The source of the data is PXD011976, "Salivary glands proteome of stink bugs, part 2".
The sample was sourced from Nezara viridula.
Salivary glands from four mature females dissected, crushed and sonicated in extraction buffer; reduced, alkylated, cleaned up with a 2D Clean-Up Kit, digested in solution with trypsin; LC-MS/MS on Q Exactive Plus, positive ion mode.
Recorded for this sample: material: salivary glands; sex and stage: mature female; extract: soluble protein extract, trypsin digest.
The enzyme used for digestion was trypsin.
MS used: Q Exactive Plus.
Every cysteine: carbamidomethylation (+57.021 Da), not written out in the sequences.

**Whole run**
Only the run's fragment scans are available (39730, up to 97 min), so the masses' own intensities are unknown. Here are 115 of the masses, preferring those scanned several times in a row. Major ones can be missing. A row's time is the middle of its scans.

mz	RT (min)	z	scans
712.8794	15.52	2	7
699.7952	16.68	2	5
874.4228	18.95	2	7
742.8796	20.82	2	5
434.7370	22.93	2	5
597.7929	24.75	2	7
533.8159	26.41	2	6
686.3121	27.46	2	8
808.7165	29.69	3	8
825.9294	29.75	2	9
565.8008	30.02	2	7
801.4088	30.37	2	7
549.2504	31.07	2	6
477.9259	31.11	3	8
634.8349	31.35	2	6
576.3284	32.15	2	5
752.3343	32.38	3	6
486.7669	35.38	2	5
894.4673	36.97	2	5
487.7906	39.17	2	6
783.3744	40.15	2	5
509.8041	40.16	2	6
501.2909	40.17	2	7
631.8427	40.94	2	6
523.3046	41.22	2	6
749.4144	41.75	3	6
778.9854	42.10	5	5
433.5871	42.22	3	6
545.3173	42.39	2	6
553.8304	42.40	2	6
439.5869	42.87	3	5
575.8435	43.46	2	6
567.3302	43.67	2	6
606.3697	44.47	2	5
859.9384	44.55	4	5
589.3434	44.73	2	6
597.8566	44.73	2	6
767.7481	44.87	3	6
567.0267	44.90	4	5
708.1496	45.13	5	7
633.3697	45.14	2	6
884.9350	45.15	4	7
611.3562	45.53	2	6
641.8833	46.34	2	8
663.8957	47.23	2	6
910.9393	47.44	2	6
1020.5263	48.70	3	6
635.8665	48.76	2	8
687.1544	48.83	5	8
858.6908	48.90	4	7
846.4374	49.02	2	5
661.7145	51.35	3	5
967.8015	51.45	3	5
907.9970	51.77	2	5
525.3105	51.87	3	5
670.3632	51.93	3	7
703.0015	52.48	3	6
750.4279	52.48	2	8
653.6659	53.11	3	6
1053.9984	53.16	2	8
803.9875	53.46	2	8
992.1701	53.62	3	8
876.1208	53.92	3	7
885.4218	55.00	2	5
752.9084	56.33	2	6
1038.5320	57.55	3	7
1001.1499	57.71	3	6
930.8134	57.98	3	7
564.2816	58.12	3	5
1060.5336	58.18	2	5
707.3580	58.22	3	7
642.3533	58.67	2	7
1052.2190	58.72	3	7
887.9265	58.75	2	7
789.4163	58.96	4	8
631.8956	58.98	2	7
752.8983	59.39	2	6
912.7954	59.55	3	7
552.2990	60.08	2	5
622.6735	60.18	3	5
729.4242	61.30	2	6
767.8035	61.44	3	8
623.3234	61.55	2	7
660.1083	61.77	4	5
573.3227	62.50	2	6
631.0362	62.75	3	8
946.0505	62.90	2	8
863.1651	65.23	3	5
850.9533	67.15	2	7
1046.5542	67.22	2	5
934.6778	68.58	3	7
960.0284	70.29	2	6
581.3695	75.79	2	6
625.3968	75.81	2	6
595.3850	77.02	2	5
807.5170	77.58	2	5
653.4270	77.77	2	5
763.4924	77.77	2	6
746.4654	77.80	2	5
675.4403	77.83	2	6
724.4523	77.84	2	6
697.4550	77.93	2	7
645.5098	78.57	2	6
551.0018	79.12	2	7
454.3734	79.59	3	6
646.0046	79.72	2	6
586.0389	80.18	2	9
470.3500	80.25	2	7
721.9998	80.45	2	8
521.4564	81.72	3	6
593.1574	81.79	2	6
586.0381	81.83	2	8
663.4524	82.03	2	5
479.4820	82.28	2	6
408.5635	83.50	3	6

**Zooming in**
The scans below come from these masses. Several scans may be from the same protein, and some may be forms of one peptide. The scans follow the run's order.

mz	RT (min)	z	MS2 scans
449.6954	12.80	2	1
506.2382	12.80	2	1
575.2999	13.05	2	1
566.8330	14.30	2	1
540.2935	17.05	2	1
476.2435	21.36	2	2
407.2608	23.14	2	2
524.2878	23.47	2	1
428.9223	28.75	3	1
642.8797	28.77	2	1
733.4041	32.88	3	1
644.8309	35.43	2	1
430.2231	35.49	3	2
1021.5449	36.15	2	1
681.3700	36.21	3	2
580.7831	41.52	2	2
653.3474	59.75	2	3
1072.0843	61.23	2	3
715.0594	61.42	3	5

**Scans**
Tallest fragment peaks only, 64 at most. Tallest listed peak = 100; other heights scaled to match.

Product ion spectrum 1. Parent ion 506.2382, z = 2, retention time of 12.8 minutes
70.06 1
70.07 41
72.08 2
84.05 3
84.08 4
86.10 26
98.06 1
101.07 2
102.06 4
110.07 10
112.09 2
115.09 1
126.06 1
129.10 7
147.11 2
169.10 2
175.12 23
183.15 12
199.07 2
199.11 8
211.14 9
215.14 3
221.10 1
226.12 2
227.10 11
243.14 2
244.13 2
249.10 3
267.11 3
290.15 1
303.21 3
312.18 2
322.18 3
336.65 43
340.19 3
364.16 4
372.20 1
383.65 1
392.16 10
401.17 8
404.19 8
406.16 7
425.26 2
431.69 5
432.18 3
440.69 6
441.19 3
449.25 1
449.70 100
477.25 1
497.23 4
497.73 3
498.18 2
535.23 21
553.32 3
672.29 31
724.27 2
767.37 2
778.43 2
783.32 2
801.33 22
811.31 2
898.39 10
Fragment matches:
175.12 → y1 +R
290.15 → y2 +D
404.19 → y3 +N
535.23 → y4 +M
672.29 → y5 +H
336.65 → y5(2+)
801.33 → y6 +E
401.17 → y6(2+)
898.39 → y7 +P
449.70 → y7(2+)
211.14 → b2 +LP
340.19 → b3 +E
477.25 → b4 +H
783.32 → y6-H2O
392.16 → y6-H2O(2+)
440.69 → y7-H2O(2+)
441.19 → y7-NH3(2+)
322.18 → b3-H2O
183.15 → a2
449.25 → a4
497.23 → precursor-H2O(2+)
497.73 → precursor-NH3(2+)
199.11 → PE-CO internal
227.10 → PE internal
249.10 → EH-H2O internal
267.11 → EH internal
364.16 → PEH internal
498.18 → HMND internal
724.27 → PEHMND internal
70.07 → immonium P
84.05 → immonium E-H2O
86.10 → immonium L/I
102.06 → immonium E
110.07 → immonium H
112.09 → immonium R-NH3
Assignment: LPEHMNDR
Estimated probability: 99%

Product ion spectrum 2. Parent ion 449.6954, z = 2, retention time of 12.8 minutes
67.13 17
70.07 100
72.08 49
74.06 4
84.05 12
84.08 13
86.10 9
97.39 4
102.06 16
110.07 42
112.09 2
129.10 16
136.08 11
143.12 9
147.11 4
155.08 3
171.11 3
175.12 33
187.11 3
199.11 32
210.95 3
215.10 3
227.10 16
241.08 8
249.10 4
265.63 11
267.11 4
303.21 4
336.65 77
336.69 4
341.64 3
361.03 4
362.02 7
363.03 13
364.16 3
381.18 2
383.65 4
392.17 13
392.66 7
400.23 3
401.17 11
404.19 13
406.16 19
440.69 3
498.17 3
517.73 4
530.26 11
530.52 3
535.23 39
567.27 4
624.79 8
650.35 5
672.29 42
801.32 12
Compared with scan 1, the neutral mass is about 113.09 Da lighter. Recurring here: scan 1's y1, y3, y4, y5, y5(2+), y6 and y6(2+). Moved by the same mass: scan 1's b3 to 227.10 (b2 here), b4 to 364.16 (b3 here).
Fragment matches:
175.12 → y1 +R
404.19 → y3 +ND
535.23 → y4 +M
672.29 → y5 +H
336.65 → y5(2+)
801.32 → y6 +E
401.17 → y6(2+)
227.10 → b2 +PE
364.16 → b3 +H
392.17 → y6-H2O(2+)
199.11 → a2
440.69 → precursor-H2O(2+)
249.10 → EH-H2O internal
267.11 → EH internal
498.17 → HMND internal
70.07 → immonium P
84.05 → immonium E-H2O
102.06 → immonium E
110.07 → immonium H
112.09 → immonium R-NH3
Assignment: PEHMNDR
Estimated probability: 95%

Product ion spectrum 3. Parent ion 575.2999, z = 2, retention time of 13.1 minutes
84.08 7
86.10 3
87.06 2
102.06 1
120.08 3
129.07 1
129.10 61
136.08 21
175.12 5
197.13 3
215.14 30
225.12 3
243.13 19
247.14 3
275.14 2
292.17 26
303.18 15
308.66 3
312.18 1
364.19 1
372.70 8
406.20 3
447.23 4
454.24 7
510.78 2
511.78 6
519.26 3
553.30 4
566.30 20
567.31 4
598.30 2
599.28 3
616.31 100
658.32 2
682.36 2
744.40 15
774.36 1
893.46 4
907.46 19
Fragment matches:
175.12 → y1 +R
303.18 → y2 +Q
519.26 → y4 +SE
616.31 → y5 +P
308.66 → y5(2+)
744.40 → y6 +K
372.70 → y6(2+)
907.46 → y7 +Y
454.24 → y7(2+)
510.78 → y8(2+) +I
243.13 → b2 +EI
406.20 → b3 +Y
598.30 → y5-H2O
599.28 → y5-NH3
364.19 → y6-NH3(2+)
225.12 → b2-H2O
102.06 → a1
215.14 → a2
566.30 → precursor-H2O(2+)
292.17 → YK internal
84.08 → immonium K-NH3
86.10 → immonium L/I
136.08 → immonium Y
Assignment: EIYKPSEQR
Estimated probability: 99%

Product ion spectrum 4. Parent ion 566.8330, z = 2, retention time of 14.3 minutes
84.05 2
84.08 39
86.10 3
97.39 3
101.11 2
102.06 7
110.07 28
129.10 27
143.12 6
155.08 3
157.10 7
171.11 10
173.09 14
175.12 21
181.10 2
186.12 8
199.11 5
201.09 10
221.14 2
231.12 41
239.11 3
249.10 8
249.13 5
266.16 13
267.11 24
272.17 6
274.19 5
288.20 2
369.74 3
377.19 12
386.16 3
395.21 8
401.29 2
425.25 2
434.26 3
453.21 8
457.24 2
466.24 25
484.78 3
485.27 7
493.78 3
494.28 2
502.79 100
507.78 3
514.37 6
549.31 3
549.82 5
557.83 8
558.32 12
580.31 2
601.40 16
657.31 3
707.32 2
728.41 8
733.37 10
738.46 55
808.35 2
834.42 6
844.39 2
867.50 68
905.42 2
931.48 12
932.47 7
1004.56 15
Fragment matches:
175.12 → y1 +R
288.20 → y2 +L
401.29 → y3 +L
514.37 → y4 +L
601.40 → y5 +S
738.46 → y6 +H
369.74 → y6(2+)
867.50 → y7 +E
434.26 → y7(2+)
1004.56 → y8 +H
502.79 → y8(2+)
266.16 → b2 +KH
395.21 → b3 +E
425.25 → y7-H2O(2+)
493.78 → y8-H2O(2+)
494.28 → y8-NH3(2+)
249.13 → b2-NH3
377.19 → b3-H2O
101.11 → a1
557.83 → precursor-H2O(2+)
558.32 → precursor-NH3(2+)
239.11 → HE-CO internal
249.10 → HE-H2O internal
267.11 → HE internal
84.05 → immonium E-H2O
84.08 → immonium K-NH3
86.10 → immonium L/I
102.06 → immonium E
110.07 → immonium H
Assignment: KHEHSLLLR
Estimated probability: 99%

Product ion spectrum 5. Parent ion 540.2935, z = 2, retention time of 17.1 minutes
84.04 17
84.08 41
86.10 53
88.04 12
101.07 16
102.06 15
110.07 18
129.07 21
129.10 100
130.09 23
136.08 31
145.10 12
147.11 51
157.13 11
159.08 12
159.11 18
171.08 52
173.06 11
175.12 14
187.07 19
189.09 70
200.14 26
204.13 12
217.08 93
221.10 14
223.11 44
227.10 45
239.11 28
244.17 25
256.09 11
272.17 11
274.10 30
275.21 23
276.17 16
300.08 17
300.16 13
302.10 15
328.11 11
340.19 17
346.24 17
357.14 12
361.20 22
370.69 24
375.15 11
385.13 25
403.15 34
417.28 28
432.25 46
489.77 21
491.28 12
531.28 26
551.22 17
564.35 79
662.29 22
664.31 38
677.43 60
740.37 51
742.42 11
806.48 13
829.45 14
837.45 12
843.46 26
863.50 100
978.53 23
Fragment matches:
147.11 → y1 +K
275.21 → y2 +K
346.24 → y3 +A
417.28 → y4 +A
564.35 → y5 +F
677.43 → y6 +I
806.48 → y7 +E
863.50 → y8 +G
432.25 → y8(2+)
978.53 → y9 +D
489.77 → y9(2+)
217.08 → b2 +TD
274.10 → b3 +G
403.15 → b4 +E
129.10 → y1-H2O
130.09 → y1-NH3
256.09 → b3-H2O
385.13 → b4-H2O
189.09 → a2
375.15 → a4
531.28 → precursor-H2O(2+)
159.08 → GE-CO internal
173.06 → DG internal
187.07 → GE internal
200.14 → AK internal
300.16 → GEI internal
302.10 → DGE internal
84.04 → immonium E-H2O
84.08 → immonium K-NH3
86.10 → immonium L/I
88.04 → immonium D
102.06 → immonium E
Assignment: TDGEIFAAKK
Estimated probability: 90%

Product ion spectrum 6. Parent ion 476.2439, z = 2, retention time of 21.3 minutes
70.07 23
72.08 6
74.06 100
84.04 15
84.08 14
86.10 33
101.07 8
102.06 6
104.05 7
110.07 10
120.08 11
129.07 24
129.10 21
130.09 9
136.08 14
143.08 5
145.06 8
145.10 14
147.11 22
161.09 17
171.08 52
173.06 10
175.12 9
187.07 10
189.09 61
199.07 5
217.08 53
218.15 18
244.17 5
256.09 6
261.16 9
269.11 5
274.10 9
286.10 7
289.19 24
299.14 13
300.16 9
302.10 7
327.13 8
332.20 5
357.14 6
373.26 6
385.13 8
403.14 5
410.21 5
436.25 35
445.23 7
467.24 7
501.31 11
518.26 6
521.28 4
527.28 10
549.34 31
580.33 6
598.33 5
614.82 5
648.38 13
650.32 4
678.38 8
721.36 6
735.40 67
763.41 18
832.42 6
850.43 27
Against scan 5, this peptide measures about 128.10 Da lighter. Recurring here: that scan's b2, b3, b4 and y1. Moved by the same mass: that scan's y3 to 218.15 (y2 here), y4 to 289.19 (y3 here), y5 to 436.25 (y4 here), y6 to 549.34 (y5 here), y7 to 678.38 (y6 here).
Fragment matches:
147.11 → y1 +K
218.15 → y2 +A
289.19 → y3 +A
436.25 → y4 +F
549.34 → y5 +I
678.38 → y6 +E
735.40 → y7 +G
850.43 → y8 +D
217.08 → b2 +TD
274.10 → b3 +G
403.14 → b4 +E
129.10 → y1-H2O
130.09 → y1-NH3
832.42 → y8-H2O
199.07 → b2-H2O
256.09 → b3-H2O
385.13 → b4-H2O
74.06 → a1
189.09 → a2
143.08 → AA internal
145.06 → DG-CO internal
173.06 → DG internal
187.07 → GE internal
300.16 → GEI internal
302.10 → DGE internal
332.20 → IFA internal
84.04 → immonium E-H2O
84.08 → immonium K-NH3
86.10 → immonium L/I
102.06 → immonium E
120.08 → immonium F
Assignment: TDGEIFAAK
Estimated probability: 99%

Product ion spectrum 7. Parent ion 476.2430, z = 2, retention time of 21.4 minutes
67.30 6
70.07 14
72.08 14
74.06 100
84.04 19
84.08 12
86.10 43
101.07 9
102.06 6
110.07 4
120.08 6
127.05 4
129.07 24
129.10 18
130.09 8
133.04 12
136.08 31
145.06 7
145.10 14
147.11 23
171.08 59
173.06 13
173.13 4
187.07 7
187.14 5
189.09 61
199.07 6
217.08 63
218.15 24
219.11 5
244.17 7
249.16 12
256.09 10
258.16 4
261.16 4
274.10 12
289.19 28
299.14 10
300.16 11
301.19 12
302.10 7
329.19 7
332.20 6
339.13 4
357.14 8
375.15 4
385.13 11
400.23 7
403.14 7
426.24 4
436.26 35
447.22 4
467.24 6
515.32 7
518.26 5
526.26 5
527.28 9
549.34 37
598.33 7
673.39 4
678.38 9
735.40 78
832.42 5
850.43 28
Same precursor as scan 6 and at about the same time. Recurring here: scan 6's y1, y2, y3, y4, y5, y6, y7 and y8.
Fragment matches:
147.11 → y1 +K
218.15 → y2 +A
289.19 → y3 +A
436.26 → y4 +F
549.34 → y5 +I
678.38 → y6 +E
735.40 → y7 +G
850.43 → y8 +D
217.08 → b2 +TD
274.10 → b3 +G
403.14 → b4 +E
129.10 → y1-H2O
130.09 → y1-NH3
832.42 → y8-H2O
199.07 → b2-H2O
256.09 → b3-H2O
385.13 → b4-H2O
74.06 → a1
189.09 → a2
375.15 → a4
467.24 → precursor-H2O(2+)
145.06 → DG-CO internal
173.06 → DG internal
187.07 → GE internal
219.11 → FA internal
261.16 → IF internal
300.16 → GEI internal
302.10 → DGE internal
332.20 → IFA internal
447.22 → GEIF internal
84.04 → immonium E-H2O
84.08 → immonium K-NH3
86.10 → immonium L/I
102.06 → immonium E
120.08 → immonium F
Assignment: TDGEIFAAK
Estimated probability: 99%

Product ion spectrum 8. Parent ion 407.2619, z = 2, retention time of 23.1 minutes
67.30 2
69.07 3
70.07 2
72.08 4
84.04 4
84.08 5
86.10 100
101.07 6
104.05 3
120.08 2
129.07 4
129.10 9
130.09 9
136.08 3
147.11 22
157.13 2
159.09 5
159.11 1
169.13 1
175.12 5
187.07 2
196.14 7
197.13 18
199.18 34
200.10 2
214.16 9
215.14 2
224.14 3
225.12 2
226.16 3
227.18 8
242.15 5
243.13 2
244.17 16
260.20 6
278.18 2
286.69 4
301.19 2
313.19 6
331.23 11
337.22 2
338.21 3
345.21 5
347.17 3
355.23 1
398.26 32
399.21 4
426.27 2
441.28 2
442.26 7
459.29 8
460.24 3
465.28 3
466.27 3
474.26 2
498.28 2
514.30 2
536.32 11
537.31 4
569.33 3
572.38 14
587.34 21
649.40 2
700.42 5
Fragment matches:
147.11 → y1 +K
260.20 → y2 +I
331.23 → y3 +A
459.29 → y4 +Q
572.38 → y5 +L
286.69 → y5(2+)
242.15 → b2 +QI
355.23 → b3 +L
129.10 → y1-H2O
130.09 → y1-NH3
441.28 → y4-H2O
442.26 → y4-NH3
278.18 → y5-NH3(2+)
224.14 → b2-H2O
225.12 → b2-NH3
337.22 → b3-H2O
338.21 → b3-NH3
465.28 → b4-H2O
466.27 → b4-NH3
536.32 → b5-H2O
649.40 → b6-H2O
101.07 → a1
214.16 → a2
398.26 → precursor-H2O(2+)
199.18 → IL-CO internal
200.10 → QA internal
227.18 → IL internal
313.19 → LQA internal
426.27 → ILQA internal
84.04 → immonium Q-NH3
84.08 → immonium K-NH3
86.10 → immonium L/I
Assignment: QILQAIK
Estimated probability: 99%

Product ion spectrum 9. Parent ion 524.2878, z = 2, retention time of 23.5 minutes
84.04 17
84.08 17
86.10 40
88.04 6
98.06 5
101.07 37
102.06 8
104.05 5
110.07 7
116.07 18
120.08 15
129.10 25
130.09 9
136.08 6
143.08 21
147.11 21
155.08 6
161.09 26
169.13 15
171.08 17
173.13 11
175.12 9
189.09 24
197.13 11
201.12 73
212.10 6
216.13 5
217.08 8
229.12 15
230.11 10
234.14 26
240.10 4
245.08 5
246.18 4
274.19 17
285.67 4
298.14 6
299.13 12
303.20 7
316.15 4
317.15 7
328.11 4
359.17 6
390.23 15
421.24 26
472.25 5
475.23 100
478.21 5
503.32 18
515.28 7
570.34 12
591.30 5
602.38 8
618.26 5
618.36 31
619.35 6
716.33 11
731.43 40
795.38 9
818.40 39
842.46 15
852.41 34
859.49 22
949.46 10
Fragment matches:
147.11 → y1 +K
246.18 → y2 +V
303.20 → y3 +G
390.23 → y4 +S
503.32 → y5 +L
731.43 → y7 +ID
859.49 → y8 +Q
189.09 → b2 +ST
317.15 → b3 +Q
129.10 → y1-H2O
130.09 → y1-NH3
842.46 → y8-NH3
421.24 → y8-H2O(2+)
171.08 → b2-H2O
299.13 → b3-H2O
161.09 → a2
515.28 → precursor-H2O(2+)
298.14 → DLS-H2O internal
316.15 → DLS internal
84.04 → immonium Q-NH3
84.08 → immonium K-NH3
86.10 → immonium L/I
88.04 → immonium D
101.07 → immonium Q
Assignment: STQIDLSGVK
Estimated probability: 99%

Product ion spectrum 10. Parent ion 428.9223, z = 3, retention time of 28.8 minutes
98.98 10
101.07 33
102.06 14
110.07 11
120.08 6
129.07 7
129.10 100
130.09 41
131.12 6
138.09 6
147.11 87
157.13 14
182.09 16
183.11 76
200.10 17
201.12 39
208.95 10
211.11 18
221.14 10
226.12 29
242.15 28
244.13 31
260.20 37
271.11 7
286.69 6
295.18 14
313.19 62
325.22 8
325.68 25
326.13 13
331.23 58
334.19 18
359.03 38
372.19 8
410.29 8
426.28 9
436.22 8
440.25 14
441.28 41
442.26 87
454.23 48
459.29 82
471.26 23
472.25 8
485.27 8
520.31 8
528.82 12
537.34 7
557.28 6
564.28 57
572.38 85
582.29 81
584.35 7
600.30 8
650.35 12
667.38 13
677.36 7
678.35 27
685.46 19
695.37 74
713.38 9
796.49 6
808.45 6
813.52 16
Compared with scan 8, the neutral mass is about 471.24 Da heavier. Recurring here: scan 8's y1, y2, y3, y4, y5 and y5(2+). Shifted by that mass: that scan's b2 to 713.38 (b6 here).
Fragment matches:
147.11 → y1 +K
260.20 → y2 +I
331.23 → y3 +A
459.29 → y4 +Q
572.38 → y5 +L
286.69 → y5(2+)
685.46 → y6 +I
813.52 → y7 +Q
528.82 → y9(2+) +DK
600.30 → b5
713.38 → b6 +I
129.10 → y1-H2O
130.09 → y1-NH3
441.28 → y4-H2O
442.26 → y4-NH3
796.49 → y7-NH3
520.31 → y9-NH3(2+)
211.11 → b2-H2O
326.13 → b3-H2O
454.23 → b4-H2O
582.29 → b5-H2O
695.37 → b6-H2O
808.45 → b7-H2O
102.06 → a1
201.12 → a2
200.10 → QA internal
242.15 → QI internal
244.13 → DK internal
313.19 → LQA internal
372.19 → DKQ internal
471.26 → VDKQ internal
485.27 → DKQI internal
101.07 → immonium Q
Assignment: EVDKQILQAIK
Estimated probability: 99%

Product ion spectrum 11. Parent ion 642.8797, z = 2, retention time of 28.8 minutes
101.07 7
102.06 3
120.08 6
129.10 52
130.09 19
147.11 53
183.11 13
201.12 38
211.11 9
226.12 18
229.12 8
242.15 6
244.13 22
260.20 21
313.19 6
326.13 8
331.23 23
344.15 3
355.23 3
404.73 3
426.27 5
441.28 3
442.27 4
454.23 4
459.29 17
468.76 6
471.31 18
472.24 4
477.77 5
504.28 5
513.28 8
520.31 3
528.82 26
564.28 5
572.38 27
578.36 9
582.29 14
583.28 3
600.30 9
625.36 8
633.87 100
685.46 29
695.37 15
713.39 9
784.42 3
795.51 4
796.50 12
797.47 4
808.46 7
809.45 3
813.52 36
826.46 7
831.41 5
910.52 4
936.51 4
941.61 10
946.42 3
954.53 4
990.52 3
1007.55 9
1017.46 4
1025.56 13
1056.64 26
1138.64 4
Same neutral mass as scan 10, at another charge and at about the same time. Shared peaks include scan 10's y1, y2, y3, y4, y5, y6, y7 and y9(2+).
Fragment matches:
147.11 → y1 +K
260.20 → y2 +I
331.23 → y3 +A
459.29 → y4 +Q
572.38 → y5 +L
685.46 → y6 +I
813.52 → y7 +Q
941.61 → y8 +K
471.31 → y8(2+)
1056.64 → y9 +D
528.82 → y9(2+)
578.36 → y10(2+) +V
229.12 → b2 +EV
344.15 → b3 +D
472.24 → b4 +K
600.30 → b5 +Q
713.39 → b6 +I
826.46 → b7 +L
954.53 → b8 +Q
477.77 → b8(2+)
1025.56 → b9 +A
513.28 → b9(2+)
1138.64 → b10 +I
129.10 → y1-H2O
130.09 → y1-NH3
441.28 → y4-H2O
442.27 → y4-NH3
796.50 → y7-NH3
520.31 → y9-NH3(2+)
211.11 → b2-H2O
326.13 → b3-H2O
454.23 → b4-H2O
582.29 → b5-H2O
695.37 → b6-H2O
808.46 → b7-H2O
404.73 → b7-H2O(2+)
936.51 → b8-H2O
468.76 → b8-H2O(2+)
1007.55 → b9-H2O
504.28 → b9-H2O(2+)
102.06 → a1
201.12 → a2
633.87 → precursor-H2O(2+)
242.15 → QI internal
244.13 → DK internal
313.19 → LQA internal
355.23 → QIL internal
426.27 → ILQA internal
101.07 → immonium Q
Assignment: EVDKQILQAIK
Estimated probability: 99%

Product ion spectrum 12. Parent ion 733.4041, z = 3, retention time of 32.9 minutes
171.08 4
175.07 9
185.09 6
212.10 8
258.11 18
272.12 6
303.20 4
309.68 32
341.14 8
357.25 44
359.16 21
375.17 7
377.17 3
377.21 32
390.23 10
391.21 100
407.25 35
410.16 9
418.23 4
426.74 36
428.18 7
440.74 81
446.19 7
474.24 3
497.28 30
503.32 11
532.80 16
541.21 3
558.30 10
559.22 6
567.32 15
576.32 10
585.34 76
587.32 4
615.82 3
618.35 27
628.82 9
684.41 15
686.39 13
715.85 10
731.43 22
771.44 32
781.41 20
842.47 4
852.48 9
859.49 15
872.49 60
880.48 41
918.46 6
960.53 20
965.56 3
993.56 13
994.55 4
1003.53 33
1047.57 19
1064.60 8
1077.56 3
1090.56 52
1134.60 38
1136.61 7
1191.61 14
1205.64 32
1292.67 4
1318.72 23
Compared with scan 9, the neutral mass is about 1150.63 Da heavier. Shared peaks include that scan's y3, y4, y5, y7 and y8.
Fragment matches:
303.20 → y3 +GVK
390.23 → y4 +S
503.32 → y5 +L
731.43 → y7 +ID
859.49 → y8 +Q
960.53 → y9 +T
1047.57 → y10 +S
1134.60 → y11 +S
1205.64 → y12 +A
1318.72 → y13 +I
407.25 → b3 +RIH
618.35 → b5 +PN
309.68 → b5(2+)
781.41 → b6 +Y
391.21 → b6(2+)
880.48 → b7 +V
440.74 → b7(2+)
993.56 → b8 +I
497.28 → b8(2+)
1064.60 → b9 +A
532.80 → b9(2+)
576.32 → b10(2+) +S
842.47 → y8-NH3
567.32 → b10-H2O(2+)
852.48 → a7
965.56 → a8
175.07 → SS internal
212.10 → PN internal
375.17 → PNY internal
587.32 → PNYVI internal
Assignment: RIHPNYVIASSTQIDLSGVK
Estimated probability: 99%

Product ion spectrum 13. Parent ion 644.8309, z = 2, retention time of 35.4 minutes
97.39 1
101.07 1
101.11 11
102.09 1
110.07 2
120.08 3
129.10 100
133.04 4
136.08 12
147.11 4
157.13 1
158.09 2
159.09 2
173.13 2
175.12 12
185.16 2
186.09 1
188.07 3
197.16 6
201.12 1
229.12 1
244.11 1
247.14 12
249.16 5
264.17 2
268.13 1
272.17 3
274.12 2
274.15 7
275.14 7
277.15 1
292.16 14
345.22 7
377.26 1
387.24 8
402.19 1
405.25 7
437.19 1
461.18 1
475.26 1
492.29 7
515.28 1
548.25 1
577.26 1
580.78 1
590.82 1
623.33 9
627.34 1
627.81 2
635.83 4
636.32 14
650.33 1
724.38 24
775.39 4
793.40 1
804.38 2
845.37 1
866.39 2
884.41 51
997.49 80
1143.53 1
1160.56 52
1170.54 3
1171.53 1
Fragment matches:
175.12 → y1 +R
345.22 → y3 +GL
492.29 → y4 +F
623.33 → y5 +M
724.38 → y6 +T
884.41 → y7 +C
997.49 → y8 +L
1160.56 → y9 +Y
580.78 → y9(2+)
292.16 → b2 +KY
405.25 → b3 +L
158.09 → y1-NH3
475.26 → y4-NH3
1143.53 → y9-NH3
274.15 → b2-H2O
275.14 → b2-NH3
387.24 → b3-H2O
548.25 → b4-NH3
101.11 → a1
264.17 → a2
377.26 → a3
635.83 → precursor-H2O(2+)
636.32 → precursor-NH3(2+)
249.16 → YL-CO internal
277.15 → YL internal
437.19 → YLC internal
120.08 → immonium F
133.04 → immonium C(cam)
136.08 → immonium Y
Assignment: KYLCTMFGLR
Estimated probability: 99%

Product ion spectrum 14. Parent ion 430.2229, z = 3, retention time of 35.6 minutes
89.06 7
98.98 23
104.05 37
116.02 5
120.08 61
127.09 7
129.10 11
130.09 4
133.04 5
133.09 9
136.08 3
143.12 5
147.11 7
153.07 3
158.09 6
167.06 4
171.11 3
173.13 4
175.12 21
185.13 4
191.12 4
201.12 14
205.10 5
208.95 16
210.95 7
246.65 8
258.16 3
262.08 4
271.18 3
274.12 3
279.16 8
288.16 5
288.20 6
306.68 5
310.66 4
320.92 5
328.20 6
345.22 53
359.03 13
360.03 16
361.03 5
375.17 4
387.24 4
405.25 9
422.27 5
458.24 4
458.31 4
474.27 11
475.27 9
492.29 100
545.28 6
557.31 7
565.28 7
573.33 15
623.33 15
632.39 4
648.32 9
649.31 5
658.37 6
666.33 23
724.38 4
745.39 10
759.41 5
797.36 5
The same neutral mass as scan 13, in a different charge state and at about the same time. Recurring here: scan 13's b3, y1, y3, y4, y5 and y6.
Fragment matches:
175.12 → y1 +R
288.20 → y2 +L
345.22 → y3 +G
492.29 → y4 +F
246.65 → y4(2+)
623.33 → y5 +M
724.38 → y6 +T
405.25 → b3 +KYL
565.28 → b4 +C
666.33 → b5 +T
797.36 → b6 +M
158.09 → y1-NH3
271.18 → y2-NH3
328.20 → y3-NH3
475.27 → y4-NH3
387.24 → b3-H2O
648.32 → b5-H2O
143.12 → GL-CO internal
171.11 → GL internal
205.10 → FG internal
262.08 → CT internal
274.12 → LC internal
375.17 → LCT internal
104.05 → immonium M
120.08 → immonium F
133.04 → immonium C(cam)
136.08 → immonium Y
Assignment: KYLCTMFGLR
Estimated probability: 99%

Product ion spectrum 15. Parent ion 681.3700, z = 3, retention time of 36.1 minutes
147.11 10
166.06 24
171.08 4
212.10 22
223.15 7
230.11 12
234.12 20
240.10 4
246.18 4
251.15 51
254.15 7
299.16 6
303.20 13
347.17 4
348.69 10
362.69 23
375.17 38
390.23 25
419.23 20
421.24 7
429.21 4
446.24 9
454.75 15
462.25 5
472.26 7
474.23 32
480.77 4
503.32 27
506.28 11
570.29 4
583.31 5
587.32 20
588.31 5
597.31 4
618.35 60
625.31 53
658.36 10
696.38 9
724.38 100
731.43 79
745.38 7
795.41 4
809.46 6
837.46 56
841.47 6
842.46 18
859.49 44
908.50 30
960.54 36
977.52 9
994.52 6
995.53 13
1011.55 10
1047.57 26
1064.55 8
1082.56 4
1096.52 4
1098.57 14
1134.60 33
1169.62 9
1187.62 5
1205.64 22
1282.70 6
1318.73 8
Relative to scan 12, this peptide measures about 156.10 Da lighter. Shared peaks include that scan's y5, y7, y8, y9, y10, y11, y12 and y13. Shifted by that mass, divided by the ion's charge: that scan's b3 to 251.15 (b2 here), b5 to 462.25 (b4 here), b6 to 625.31 (b5 here), b7 to 724.38 (b6 here), b7(2+) to 362.69 (b6(2+) here).
Fragment matches:
147.11 → y1 +K
246.18 → y2 +V
303.20 → y3 +G
390.23 → y4 +S
503.32 → y5 +L
618.35 → y6 +D
731.43 → y7 +I
859.49 → y8 +Q
960.54 → y9 +T
480.77 → y9(2+)
1047.57 → y10 +S
1134.60 → y11 +S
1205.64 → y12 +A
1318.73 → y13 +I
251.15 → b2 +IH
462.25 → b4 +PN
625.31 → b5 +Y
724.38 → b6 +V
362.69 → b6(2+)
837.46 → b7 +I
419.23 → b7(2+)
908.50 → b8 +A
454.75 → b8(2+)
995.53 → b9 +S
1082.56 → b10 +S
841.47 → y8-H2O
842.46 → y8-NH3
421.24 → y8-H2O(2+)
472.26 → y9-NH3(2+)
1187.62 → y12-H2O
446.24 → b8-NH3(2+)
977.52 → b9-H2O
1064.55 → b10-H2O
583.31 → b11-H2O(2+)
223.15 → a2
597.31 → a5
696.38 → a6
212.10 → PN internal
230.11 → TQ internal
375.17 → PNY internal
474.23 → PNYV internal
587.32 → PNYVI internal
658.36 → PNYVIA internal
Assignment: IHPNYVIASSTQIDLSGVK
Estimated probability: 99%

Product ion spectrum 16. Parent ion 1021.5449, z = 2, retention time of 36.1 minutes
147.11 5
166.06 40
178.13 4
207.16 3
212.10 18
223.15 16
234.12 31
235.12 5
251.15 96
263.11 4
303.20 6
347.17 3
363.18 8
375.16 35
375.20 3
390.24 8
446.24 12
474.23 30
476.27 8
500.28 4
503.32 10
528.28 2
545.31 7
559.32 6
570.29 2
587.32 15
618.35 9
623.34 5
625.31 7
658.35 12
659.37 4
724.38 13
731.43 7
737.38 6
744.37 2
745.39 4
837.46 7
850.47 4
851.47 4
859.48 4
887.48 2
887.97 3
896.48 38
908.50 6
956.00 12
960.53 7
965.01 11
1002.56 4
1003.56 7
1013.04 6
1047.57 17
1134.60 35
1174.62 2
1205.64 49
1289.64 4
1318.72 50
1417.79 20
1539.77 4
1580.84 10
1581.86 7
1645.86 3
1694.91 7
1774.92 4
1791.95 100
The same neutral mass as scan 15, in a different charge state and at about the same time. Recurring here: scan 15's y6, y7, y8, y9, y10, y11, y12 and y13.
Fragment matches:
147.11 → y1 +K
303.20 → y3 +GV
390.24 → y4 +S
503.32 → y5 +L
618.35 → y6 +D
731.43 → y7 +I
859.48 → y8 +Q
960.53 → y9 +T
1047.57 → y10 +S
1134.60 → y11 +S
1205.64 → y12 +A
1318.72 → y13 +I
1417.79 → y14 +V
1580.84 → y15 +Y
1694.91 → y16 +N
1791.95 → y17 +P
896.48 → y17(2+)
965.01 → y18(2+) +H
251.15 → b2 +IH
625.31 → b5 +PNY
724.38 → b6 +V
837.46 → b7 +I
908.50 → b8 +A
1539.77 → b14
1774.92 → y17-NH3
887.48 → y17-H2O(2+)
887.97 → y17-NH3(2+)
956.00 → y18-H2O(2+)
223.15 → a2
1013.04 → precursor-NH3(2+)
212.10 → PN internal
235.12 → HP internal
375.16 → PNY internal
474.23 → PNYV internal
587.32 → PNYVI internal
658.35 → PNYVIA internal
Assignment: IHPNYVIASSTQIDLSGVK
Estimated probability: 99%

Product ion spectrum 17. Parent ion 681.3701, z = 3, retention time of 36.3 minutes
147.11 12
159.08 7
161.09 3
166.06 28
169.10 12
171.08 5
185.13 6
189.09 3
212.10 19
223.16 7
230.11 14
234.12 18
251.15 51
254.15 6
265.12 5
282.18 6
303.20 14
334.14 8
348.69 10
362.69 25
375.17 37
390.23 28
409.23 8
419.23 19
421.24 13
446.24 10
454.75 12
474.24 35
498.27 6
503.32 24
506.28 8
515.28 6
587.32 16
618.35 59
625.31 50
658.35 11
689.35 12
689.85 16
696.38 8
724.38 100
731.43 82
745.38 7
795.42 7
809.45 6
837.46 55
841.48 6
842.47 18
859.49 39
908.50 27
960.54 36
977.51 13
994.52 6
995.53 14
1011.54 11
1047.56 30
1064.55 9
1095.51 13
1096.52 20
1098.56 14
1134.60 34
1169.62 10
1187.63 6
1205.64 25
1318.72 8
Same precursor as scan 15 and at about the same time. Recurring here: that scan's y6, y7, y8, y9, y10, y11, y12 and y13.
Fragment matches:
147.11 → y1 +K
303.20 → y3 +GV
390.23 → y4 +S
503.32 → y5 +L
618.35 → y6 +D
731.43 → y7 +I
859.49 → y8 +Q
960.54 → y9 +T
1047.56 → y10 +S
1134.60 → y11 +S
1205.64 → y12 +A
1318.72 → y13 +I
251.15 → b2 +IH
625.31 → b5 +PNY
724.38 → b6 +V
362.69 → b6(2+)
837.46 → b7 +I
419.23 → b7(2+)
908.50 → b8 +A
454.75 → b8(2+)
995.53 → b9 +S
498.27 → b9(2+)
841.48 → y8-H2O
842.47 → y8-NH3
421.24 → y8-H2O(2+)
515.28 → y10-H2O(2+)
1187.63 → y12-H2O
446.24 → b8-NH3(2+)
1064.55 → b10-H2O
223.16 → a2
696.38 → a6
159.08 → AS internal
161.09 → ST-CO internal
171.08 → ST-H2O internal
185.13 → IA internal
189.09 → ST internal
212.10 → PN internal
230.11 → TQ internal
375.17 → PNY internal
474.24 → PNYV internal
587.32 → PNYVI internal
658.35 → PNYVIA internal
Assignment: IHPNYVIASSTQIDLSGVK
Estimated probability: 99%

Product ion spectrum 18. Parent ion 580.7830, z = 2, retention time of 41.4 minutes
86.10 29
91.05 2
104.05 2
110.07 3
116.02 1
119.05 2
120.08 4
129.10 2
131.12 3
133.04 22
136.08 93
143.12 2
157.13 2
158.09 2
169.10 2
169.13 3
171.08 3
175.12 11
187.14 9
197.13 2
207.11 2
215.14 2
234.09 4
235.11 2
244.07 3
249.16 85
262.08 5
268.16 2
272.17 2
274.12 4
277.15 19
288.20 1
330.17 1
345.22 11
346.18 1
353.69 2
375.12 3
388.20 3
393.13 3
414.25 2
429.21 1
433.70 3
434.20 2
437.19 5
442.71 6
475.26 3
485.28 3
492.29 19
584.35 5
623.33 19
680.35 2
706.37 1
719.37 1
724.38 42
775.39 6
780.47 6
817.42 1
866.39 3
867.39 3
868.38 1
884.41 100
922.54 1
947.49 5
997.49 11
Relative to scan 14, this peptide measures about 128.10 Da lighter. The peaks in common include scan 14's y1, y2, y3, y4, y5 and y6. Shifted by that mass: that scan's b3 to 277.15 (b2 here), b4 to 437.19 (b3 here).
Fragment matches:
175.12 → y1 +R
288.20 → y2 +L
345.22 → y3 +G
492.29 → y4 +F
623.33 → y5 +M
724.38 → y6 +T
884.41 → y7 +C
442.71 → y7(2+)
997.49 → y8 +L
277.15 → b2 +YL
437.19 → b3 +C
158.09 → y1-NH3
475.26 → y4-NH3
706.37 → y6-H2O
353.69 → y6-H2O(2+)
866.39 → y7-H2O
867.39 → y7-NH3
433.70 → y7-H2O(2+)
434.20 → y7-NH3(2+)
249.16 → a2
234.09 → CT-CO internal
244.07 → CT-H2O internal
262.08 → CT internal
274.12 → LC internal
375.12 → CTM-H2O internal
393.13 → CTM internal
86.10 → immonium L/I
104.05 → immonium M
120.08 → immonium F
133.04 → immonium C(cam)
136.08 → immonium Y
Assignment: YLCTMFGLR
Estimated probability: 99%

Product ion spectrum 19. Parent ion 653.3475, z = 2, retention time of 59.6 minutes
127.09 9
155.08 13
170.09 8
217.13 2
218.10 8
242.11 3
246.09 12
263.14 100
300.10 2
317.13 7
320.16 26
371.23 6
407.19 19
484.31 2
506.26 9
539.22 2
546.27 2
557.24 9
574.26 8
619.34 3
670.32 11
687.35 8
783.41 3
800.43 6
Fragment matches:
263.14 → y2 +PF
320.16 → y3 +G
407.19 → y4 +S
506.26 → y5 +V
619.34 → y6 +L
246.09 → b2 +NM
317.13 → b3 +A
574.26 → b6 +SGL
687.35 → b7 +L
800.43 → b8 +L
300.10 → b3-NH3
557.24 → b6-NH3
670.32 → b7-NH3
783.41 → b8-NH3
218.10 → a2
546.27 → a6
127.09 → GP-CO internal
155.08 → GP internal
242.11 → SGP internal
371.23 → SGLL internal
Assignment: NMASGLLLVSGPF
Estimated probability: 99%

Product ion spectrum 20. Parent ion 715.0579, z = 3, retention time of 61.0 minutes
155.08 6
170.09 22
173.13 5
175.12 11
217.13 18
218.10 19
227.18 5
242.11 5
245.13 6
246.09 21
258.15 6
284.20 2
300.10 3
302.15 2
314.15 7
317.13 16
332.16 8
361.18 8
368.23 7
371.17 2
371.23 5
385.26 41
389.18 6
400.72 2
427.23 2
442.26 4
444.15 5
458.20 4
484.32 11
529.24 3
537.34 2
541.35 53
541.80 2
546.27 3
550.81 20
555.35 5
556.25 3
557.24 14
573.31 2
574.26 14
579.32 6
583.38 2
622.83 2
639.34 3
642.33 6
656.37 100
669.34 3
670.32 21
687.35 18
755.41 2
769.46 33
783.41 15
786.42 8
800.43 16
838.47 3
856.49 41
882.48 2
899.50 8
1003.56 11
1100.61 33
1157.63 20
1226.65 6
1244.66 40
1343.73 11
Compared with scan 19, this peptide measures about 837.47 Da heavier. The peaks in common include that scan's b2, b3, b6, b7 and b8. Shifted by that mass: that scan's y2 to 1100.61 (y10 here), y3 to 1157.63 (y11 here), y4 to 1244.66 (y12 here), y5 to 1343.73 (y13 here).
Fragment matches:
175.12 → y1 +R
385.26 → y3 +PL
541.35 → y5 +GV
656.37 → y6 +N(+0.98)
769.46 → y7 +L
856.49 → y8 +S
1003.56 → y9 +F
1100.61 → y10 +P
550.81 → y10(2+)
1157.63 → y11 +G
579.32 → y11(2+)
1244.66 → y12 +S
622.83 → y12(2+)
1343.73 → y13 +V
246.09 → b2 +NM
317.13 → b3 +A
574.26 → b6 +SGL
687.35 → b7 +L
800.43 → b8 +L
899.50 → b9 +V
368.23 → y3-NH3
639.34 → y6-NH3
838.47 → y8-H2O
541.80 → y10-H2O(2+)
1226.65 → y12-H2O
300.10 → b3-NH3
444.15 → b5-NH3
556.25 → b6-H2O
557.24 → b6-NH3
669.34 → b7-H2O
670.32 → b7-NH3
783.41 → b8-NH3
882.48 → b9-NH3
218.10 → a2
546.27 → a6
155.08 → GP internal
217.13 → PF-CO internal
227.18 → LL internal
242.11 → SGP internal
245.13 → PF internal
258.15 → SGL internal
284.20 → GLL internal
302.15 → GPF internal
314.15 → PFS-H2O internal
332.16 → PFS internal
371.23 → SGLL internal
389.18 → SGPF internal
Assignment: NMASGLLLVSGPFSLN(+0.98)GVPLR
Estimated probability: 99%

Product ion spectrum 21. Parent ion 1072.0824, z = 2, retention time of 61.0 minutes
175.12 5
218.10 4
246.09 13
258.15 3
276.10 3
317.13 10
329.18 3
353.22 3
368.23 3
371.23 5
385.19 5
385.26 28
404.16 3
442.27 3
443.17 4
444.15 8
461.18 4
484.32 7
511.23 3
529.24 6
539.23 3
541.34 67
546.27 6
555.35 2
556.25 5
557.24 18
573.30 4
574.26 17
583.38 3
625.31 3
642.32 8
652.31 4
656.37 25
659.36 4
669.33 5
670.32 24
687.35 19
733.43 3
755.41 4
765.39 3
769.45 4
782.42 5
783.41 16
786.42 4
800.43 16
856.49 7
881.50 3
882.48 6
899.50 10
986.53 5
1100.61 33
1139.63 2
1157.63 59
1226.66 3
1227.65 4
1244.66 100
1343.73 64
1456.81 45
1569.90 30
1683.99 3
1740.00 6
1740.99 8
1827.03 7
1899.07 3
Same neutral mass as scan 20, at another charge and at about the same time. Shared peaks include scan 20's y3, y5, y6, y8, y10, y11, y12 and y13.
Fragment matches:
175.12 → y1 +R
385.26 → y3 +PL
541.34 → y5 +GV
656.37 → y6 +N(+0.98)
856.49 → y8 +SL
1100.61 → y10 +PF
1157.63 → y11 +G
1244.66 → y12 +S
1343.73 → y13 +V
1456.81 → y14 +L
1569.90 → y15 +L
1740.00 → y17 +GL
1827.03 → y18 +S
246.09 → b2 +NM
317.13 → b3 +A
404.16 → b4 +S
461.18 → b5 +G
574.26 → b6 +L
687.35 → b7 +L
800.43 → b8 +L
899.50 → b9 +V
986.53 → b10 +S
368.23 → y3-NH3
1139.63 → y11-H2O
1226.66 → y12-H2O
443.17 → b5-H2O
444.15 → b5-NH3
557.24 → b6-NH3
669.33 → b7-H2O
670.32 → b7-NH3
782.42 → b8-H2O
783.41 → b8-NH3
882.48 → b9-NH3
218.10 → a2
546.27 → a6
659.36 → a7
258.15 → SGL internal
329.18 → ASGL internal
371.23 → SGLL internal
1740.99 → y17 M+1
Assignment: NMASGLLLVSGPFSLN(+0.98)GVPLR
Estimated probability: 99%

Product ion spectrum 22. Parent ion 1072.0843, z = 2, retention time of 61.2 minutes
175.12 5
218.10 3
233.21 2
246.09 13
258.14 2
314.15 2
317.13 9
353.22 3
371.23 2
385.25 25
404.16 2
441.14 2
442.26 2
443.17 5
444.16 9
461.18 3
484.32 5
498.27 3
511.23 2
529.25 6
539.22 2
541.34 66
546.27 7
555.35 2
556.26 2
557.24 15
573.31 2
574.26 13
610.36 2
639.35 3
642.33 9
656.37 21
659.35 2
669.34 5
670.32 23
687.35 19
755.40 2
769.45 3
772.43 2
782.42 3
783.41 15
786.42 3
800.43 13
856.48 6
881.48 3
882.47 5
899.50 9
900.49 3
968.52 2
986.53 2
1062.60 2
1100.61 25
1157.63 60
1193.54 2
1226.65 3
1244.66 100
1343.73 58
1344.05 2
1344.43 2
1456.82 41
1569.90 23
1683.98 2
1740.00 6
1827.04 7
The same neutral mass as scan 20, at another charge and at about the same time. Recurring here: scan 20's y5, y6, y7, y8, y10, y11, y12 and y13.
Fragment matches:
175.12 → y1 +R
385.25 → y3 +PL
541.34 → y5 +GV
656.37 → y6 +N(+0.98)
769.45 → y7 +L
856.48 → y8 +S
1100.61 → y10 +PF
1157.63 → y11 +G
1244.66 → y12 +S
1343.73 → y13 +V
1456.82 → y14 +L
1569.90 → y15 +L
1740.00 → y17 +GL
1827.04 → y18 +S
246.09 → b2 +NM
317.13 → b3 +A
404.16 → b4 +S
461.18 → b5 +G
574.26 → b6 +L
687.35 → b7 +L
800.43 → b8 +L
899.50 → b9 +V
986.53 → b10 +S
639.35 → y6-NH3
1226.65 → y12-H2O
443.17 → b5-H2O
444.16 → b5-NH3
556.26 → b6-H2O
557.24 → b6-NH3
669.34 → b7-H2O
670.32 → b7-NH3
782.42 → b8-H2O
783.41 → b8-NH3
881.48 → b9-H2O
882.47 → b9-NH3
968.52 → b10-H2O
218.10 → a2
546.27 → a6
659.35 → a7
772.43 → a8
258.14 → SGL internal
371.23 → SGLL internal
Assignment: NMASGLLLVSGPFSLN(+0.98)GVPLR
Estimated probability: 99%

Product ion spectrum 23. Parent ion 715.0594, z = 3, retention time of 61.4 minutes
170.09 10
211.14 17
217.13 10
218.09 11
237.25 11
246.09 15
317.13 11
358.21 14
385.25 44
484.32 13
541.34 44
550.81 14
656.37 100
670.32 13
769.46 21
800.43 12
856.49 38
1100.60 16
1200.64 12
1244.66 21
The same neutral mass as scan 22, in a different charge state and at about the same time. Recurring here: that scan's b8, y3, y5, y6, y7, y8, y10 and y12.
Fragment matches:
385.25 → y3 +PLR
484.32 → y4 +V
541.34 → y5 +G
656.37 → y6 +N(+0.98)
769.46 → y7 +L
856.49 → y8 +S
1100.60 → y10 +PF
550.81 → y10(2+)
1244.66 → y12 +SG
246.09 → b2 +NM
317.13 → b3 +A
800.43 → b8
670.32 → b7-NH3
218.09 → a2
211.14 → PL internal
Assignment: NMASGLLLVSGPFSLN(+0.98)GVPLR
Estimated probability: 99%

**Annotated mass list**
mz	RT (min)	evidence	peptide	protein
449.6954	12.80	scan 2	PEHMNDR	Large ribosomal subunit protein eL6 (A0A9P0HM39)
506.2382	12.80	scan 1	LPEHMNDR	Large ribosomal subunit protein eL6 (A0A9P0HM39)
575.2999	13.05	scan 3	EIYKPSEQR	Large ribosomal subunit protein eL6 (A0A9P0HM39)
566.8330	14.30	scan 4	KHEHSLLLR	Large ribosomal subunit protein eL6 (A0A9P0HM39)
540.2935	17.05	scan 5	TDGEIFAAKK	Large ribosomal subunit protein eL6 (A0A9P0HM39)
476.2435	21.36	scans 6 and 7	TDGEIFAAK	Large ribosomal subunit protein eL6 (A0A9P0HM39)
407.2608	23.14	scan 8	QILQAIK	Large ribosomal subunit protein eL6 (A0A9P0HM39)
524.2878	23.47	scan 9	STQIDLSGVK	Large ribosomal subunit protein eL6 (A0A9P0HM39)
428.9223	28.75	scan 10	EVDKQILQAIK	Large ribosomal subunit protein eL6 (A0A9P0HM39)
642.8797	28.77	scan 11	EVDKQILQAIK	Large ribosomal subunit protein eL6 (A0A9P0HM39)
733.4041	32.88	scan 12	RIHPNYVIASSTQIDLSGVK	Large ribosomal subunit protein eL6 (A0A9P0HM39)
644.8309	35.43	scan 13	KYLCTMFGLR	Large ribosomal subunit protein eL6 (A0A9P0HM39)
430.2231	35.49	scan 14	KYLCTMFGLR	Large ribosomal subunit protein eL6 (A0A9P0HM39)
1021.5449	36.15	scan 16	IHPNYVIASSTQIDLSGVK	Large ribosomal subunit protein eL6 (A0A9P0HM39)
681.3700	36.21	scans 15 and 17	IHPNYVIASSTQIDLSGVK	Large ribosomal subunit protein eL6 (A0A9P0HM39)
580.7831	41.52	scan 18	YLCTMFGLR	Large ribosomal subunit protein eL6 (A0A9P0HM39)
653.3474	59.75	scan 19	NMASGLLLVSGPF	Large ribosomal subunit protein eL6 (A0A9P0HM39)
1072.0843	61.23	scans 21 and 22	NMASGLLLVSGPFSLN(+0.98)GVPLR	Large ribosomal subunit protein eL6 (A0A9P0HM39)
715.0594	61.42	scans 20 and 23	NMASGLLLVSGPFSLN(+0.98)GVPLR	Large ribosomal subunit protein eL6 (A0A9P0HM39)

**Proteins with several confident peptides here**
- Scans 1, 2, 3, 4, 5, 6, 7, 8, 9, 10, 11, 12, 13, 14, 15, 16, 17, 18, 19, 20, 21, 22 and 23: 15 peptides of Large ribosomal subunit protein eL6 (NEZAVI_LOCUS12975, A0A9P0HM39). These scans cover residues 143-191, 204-222 and 228-257 of its 267 residues.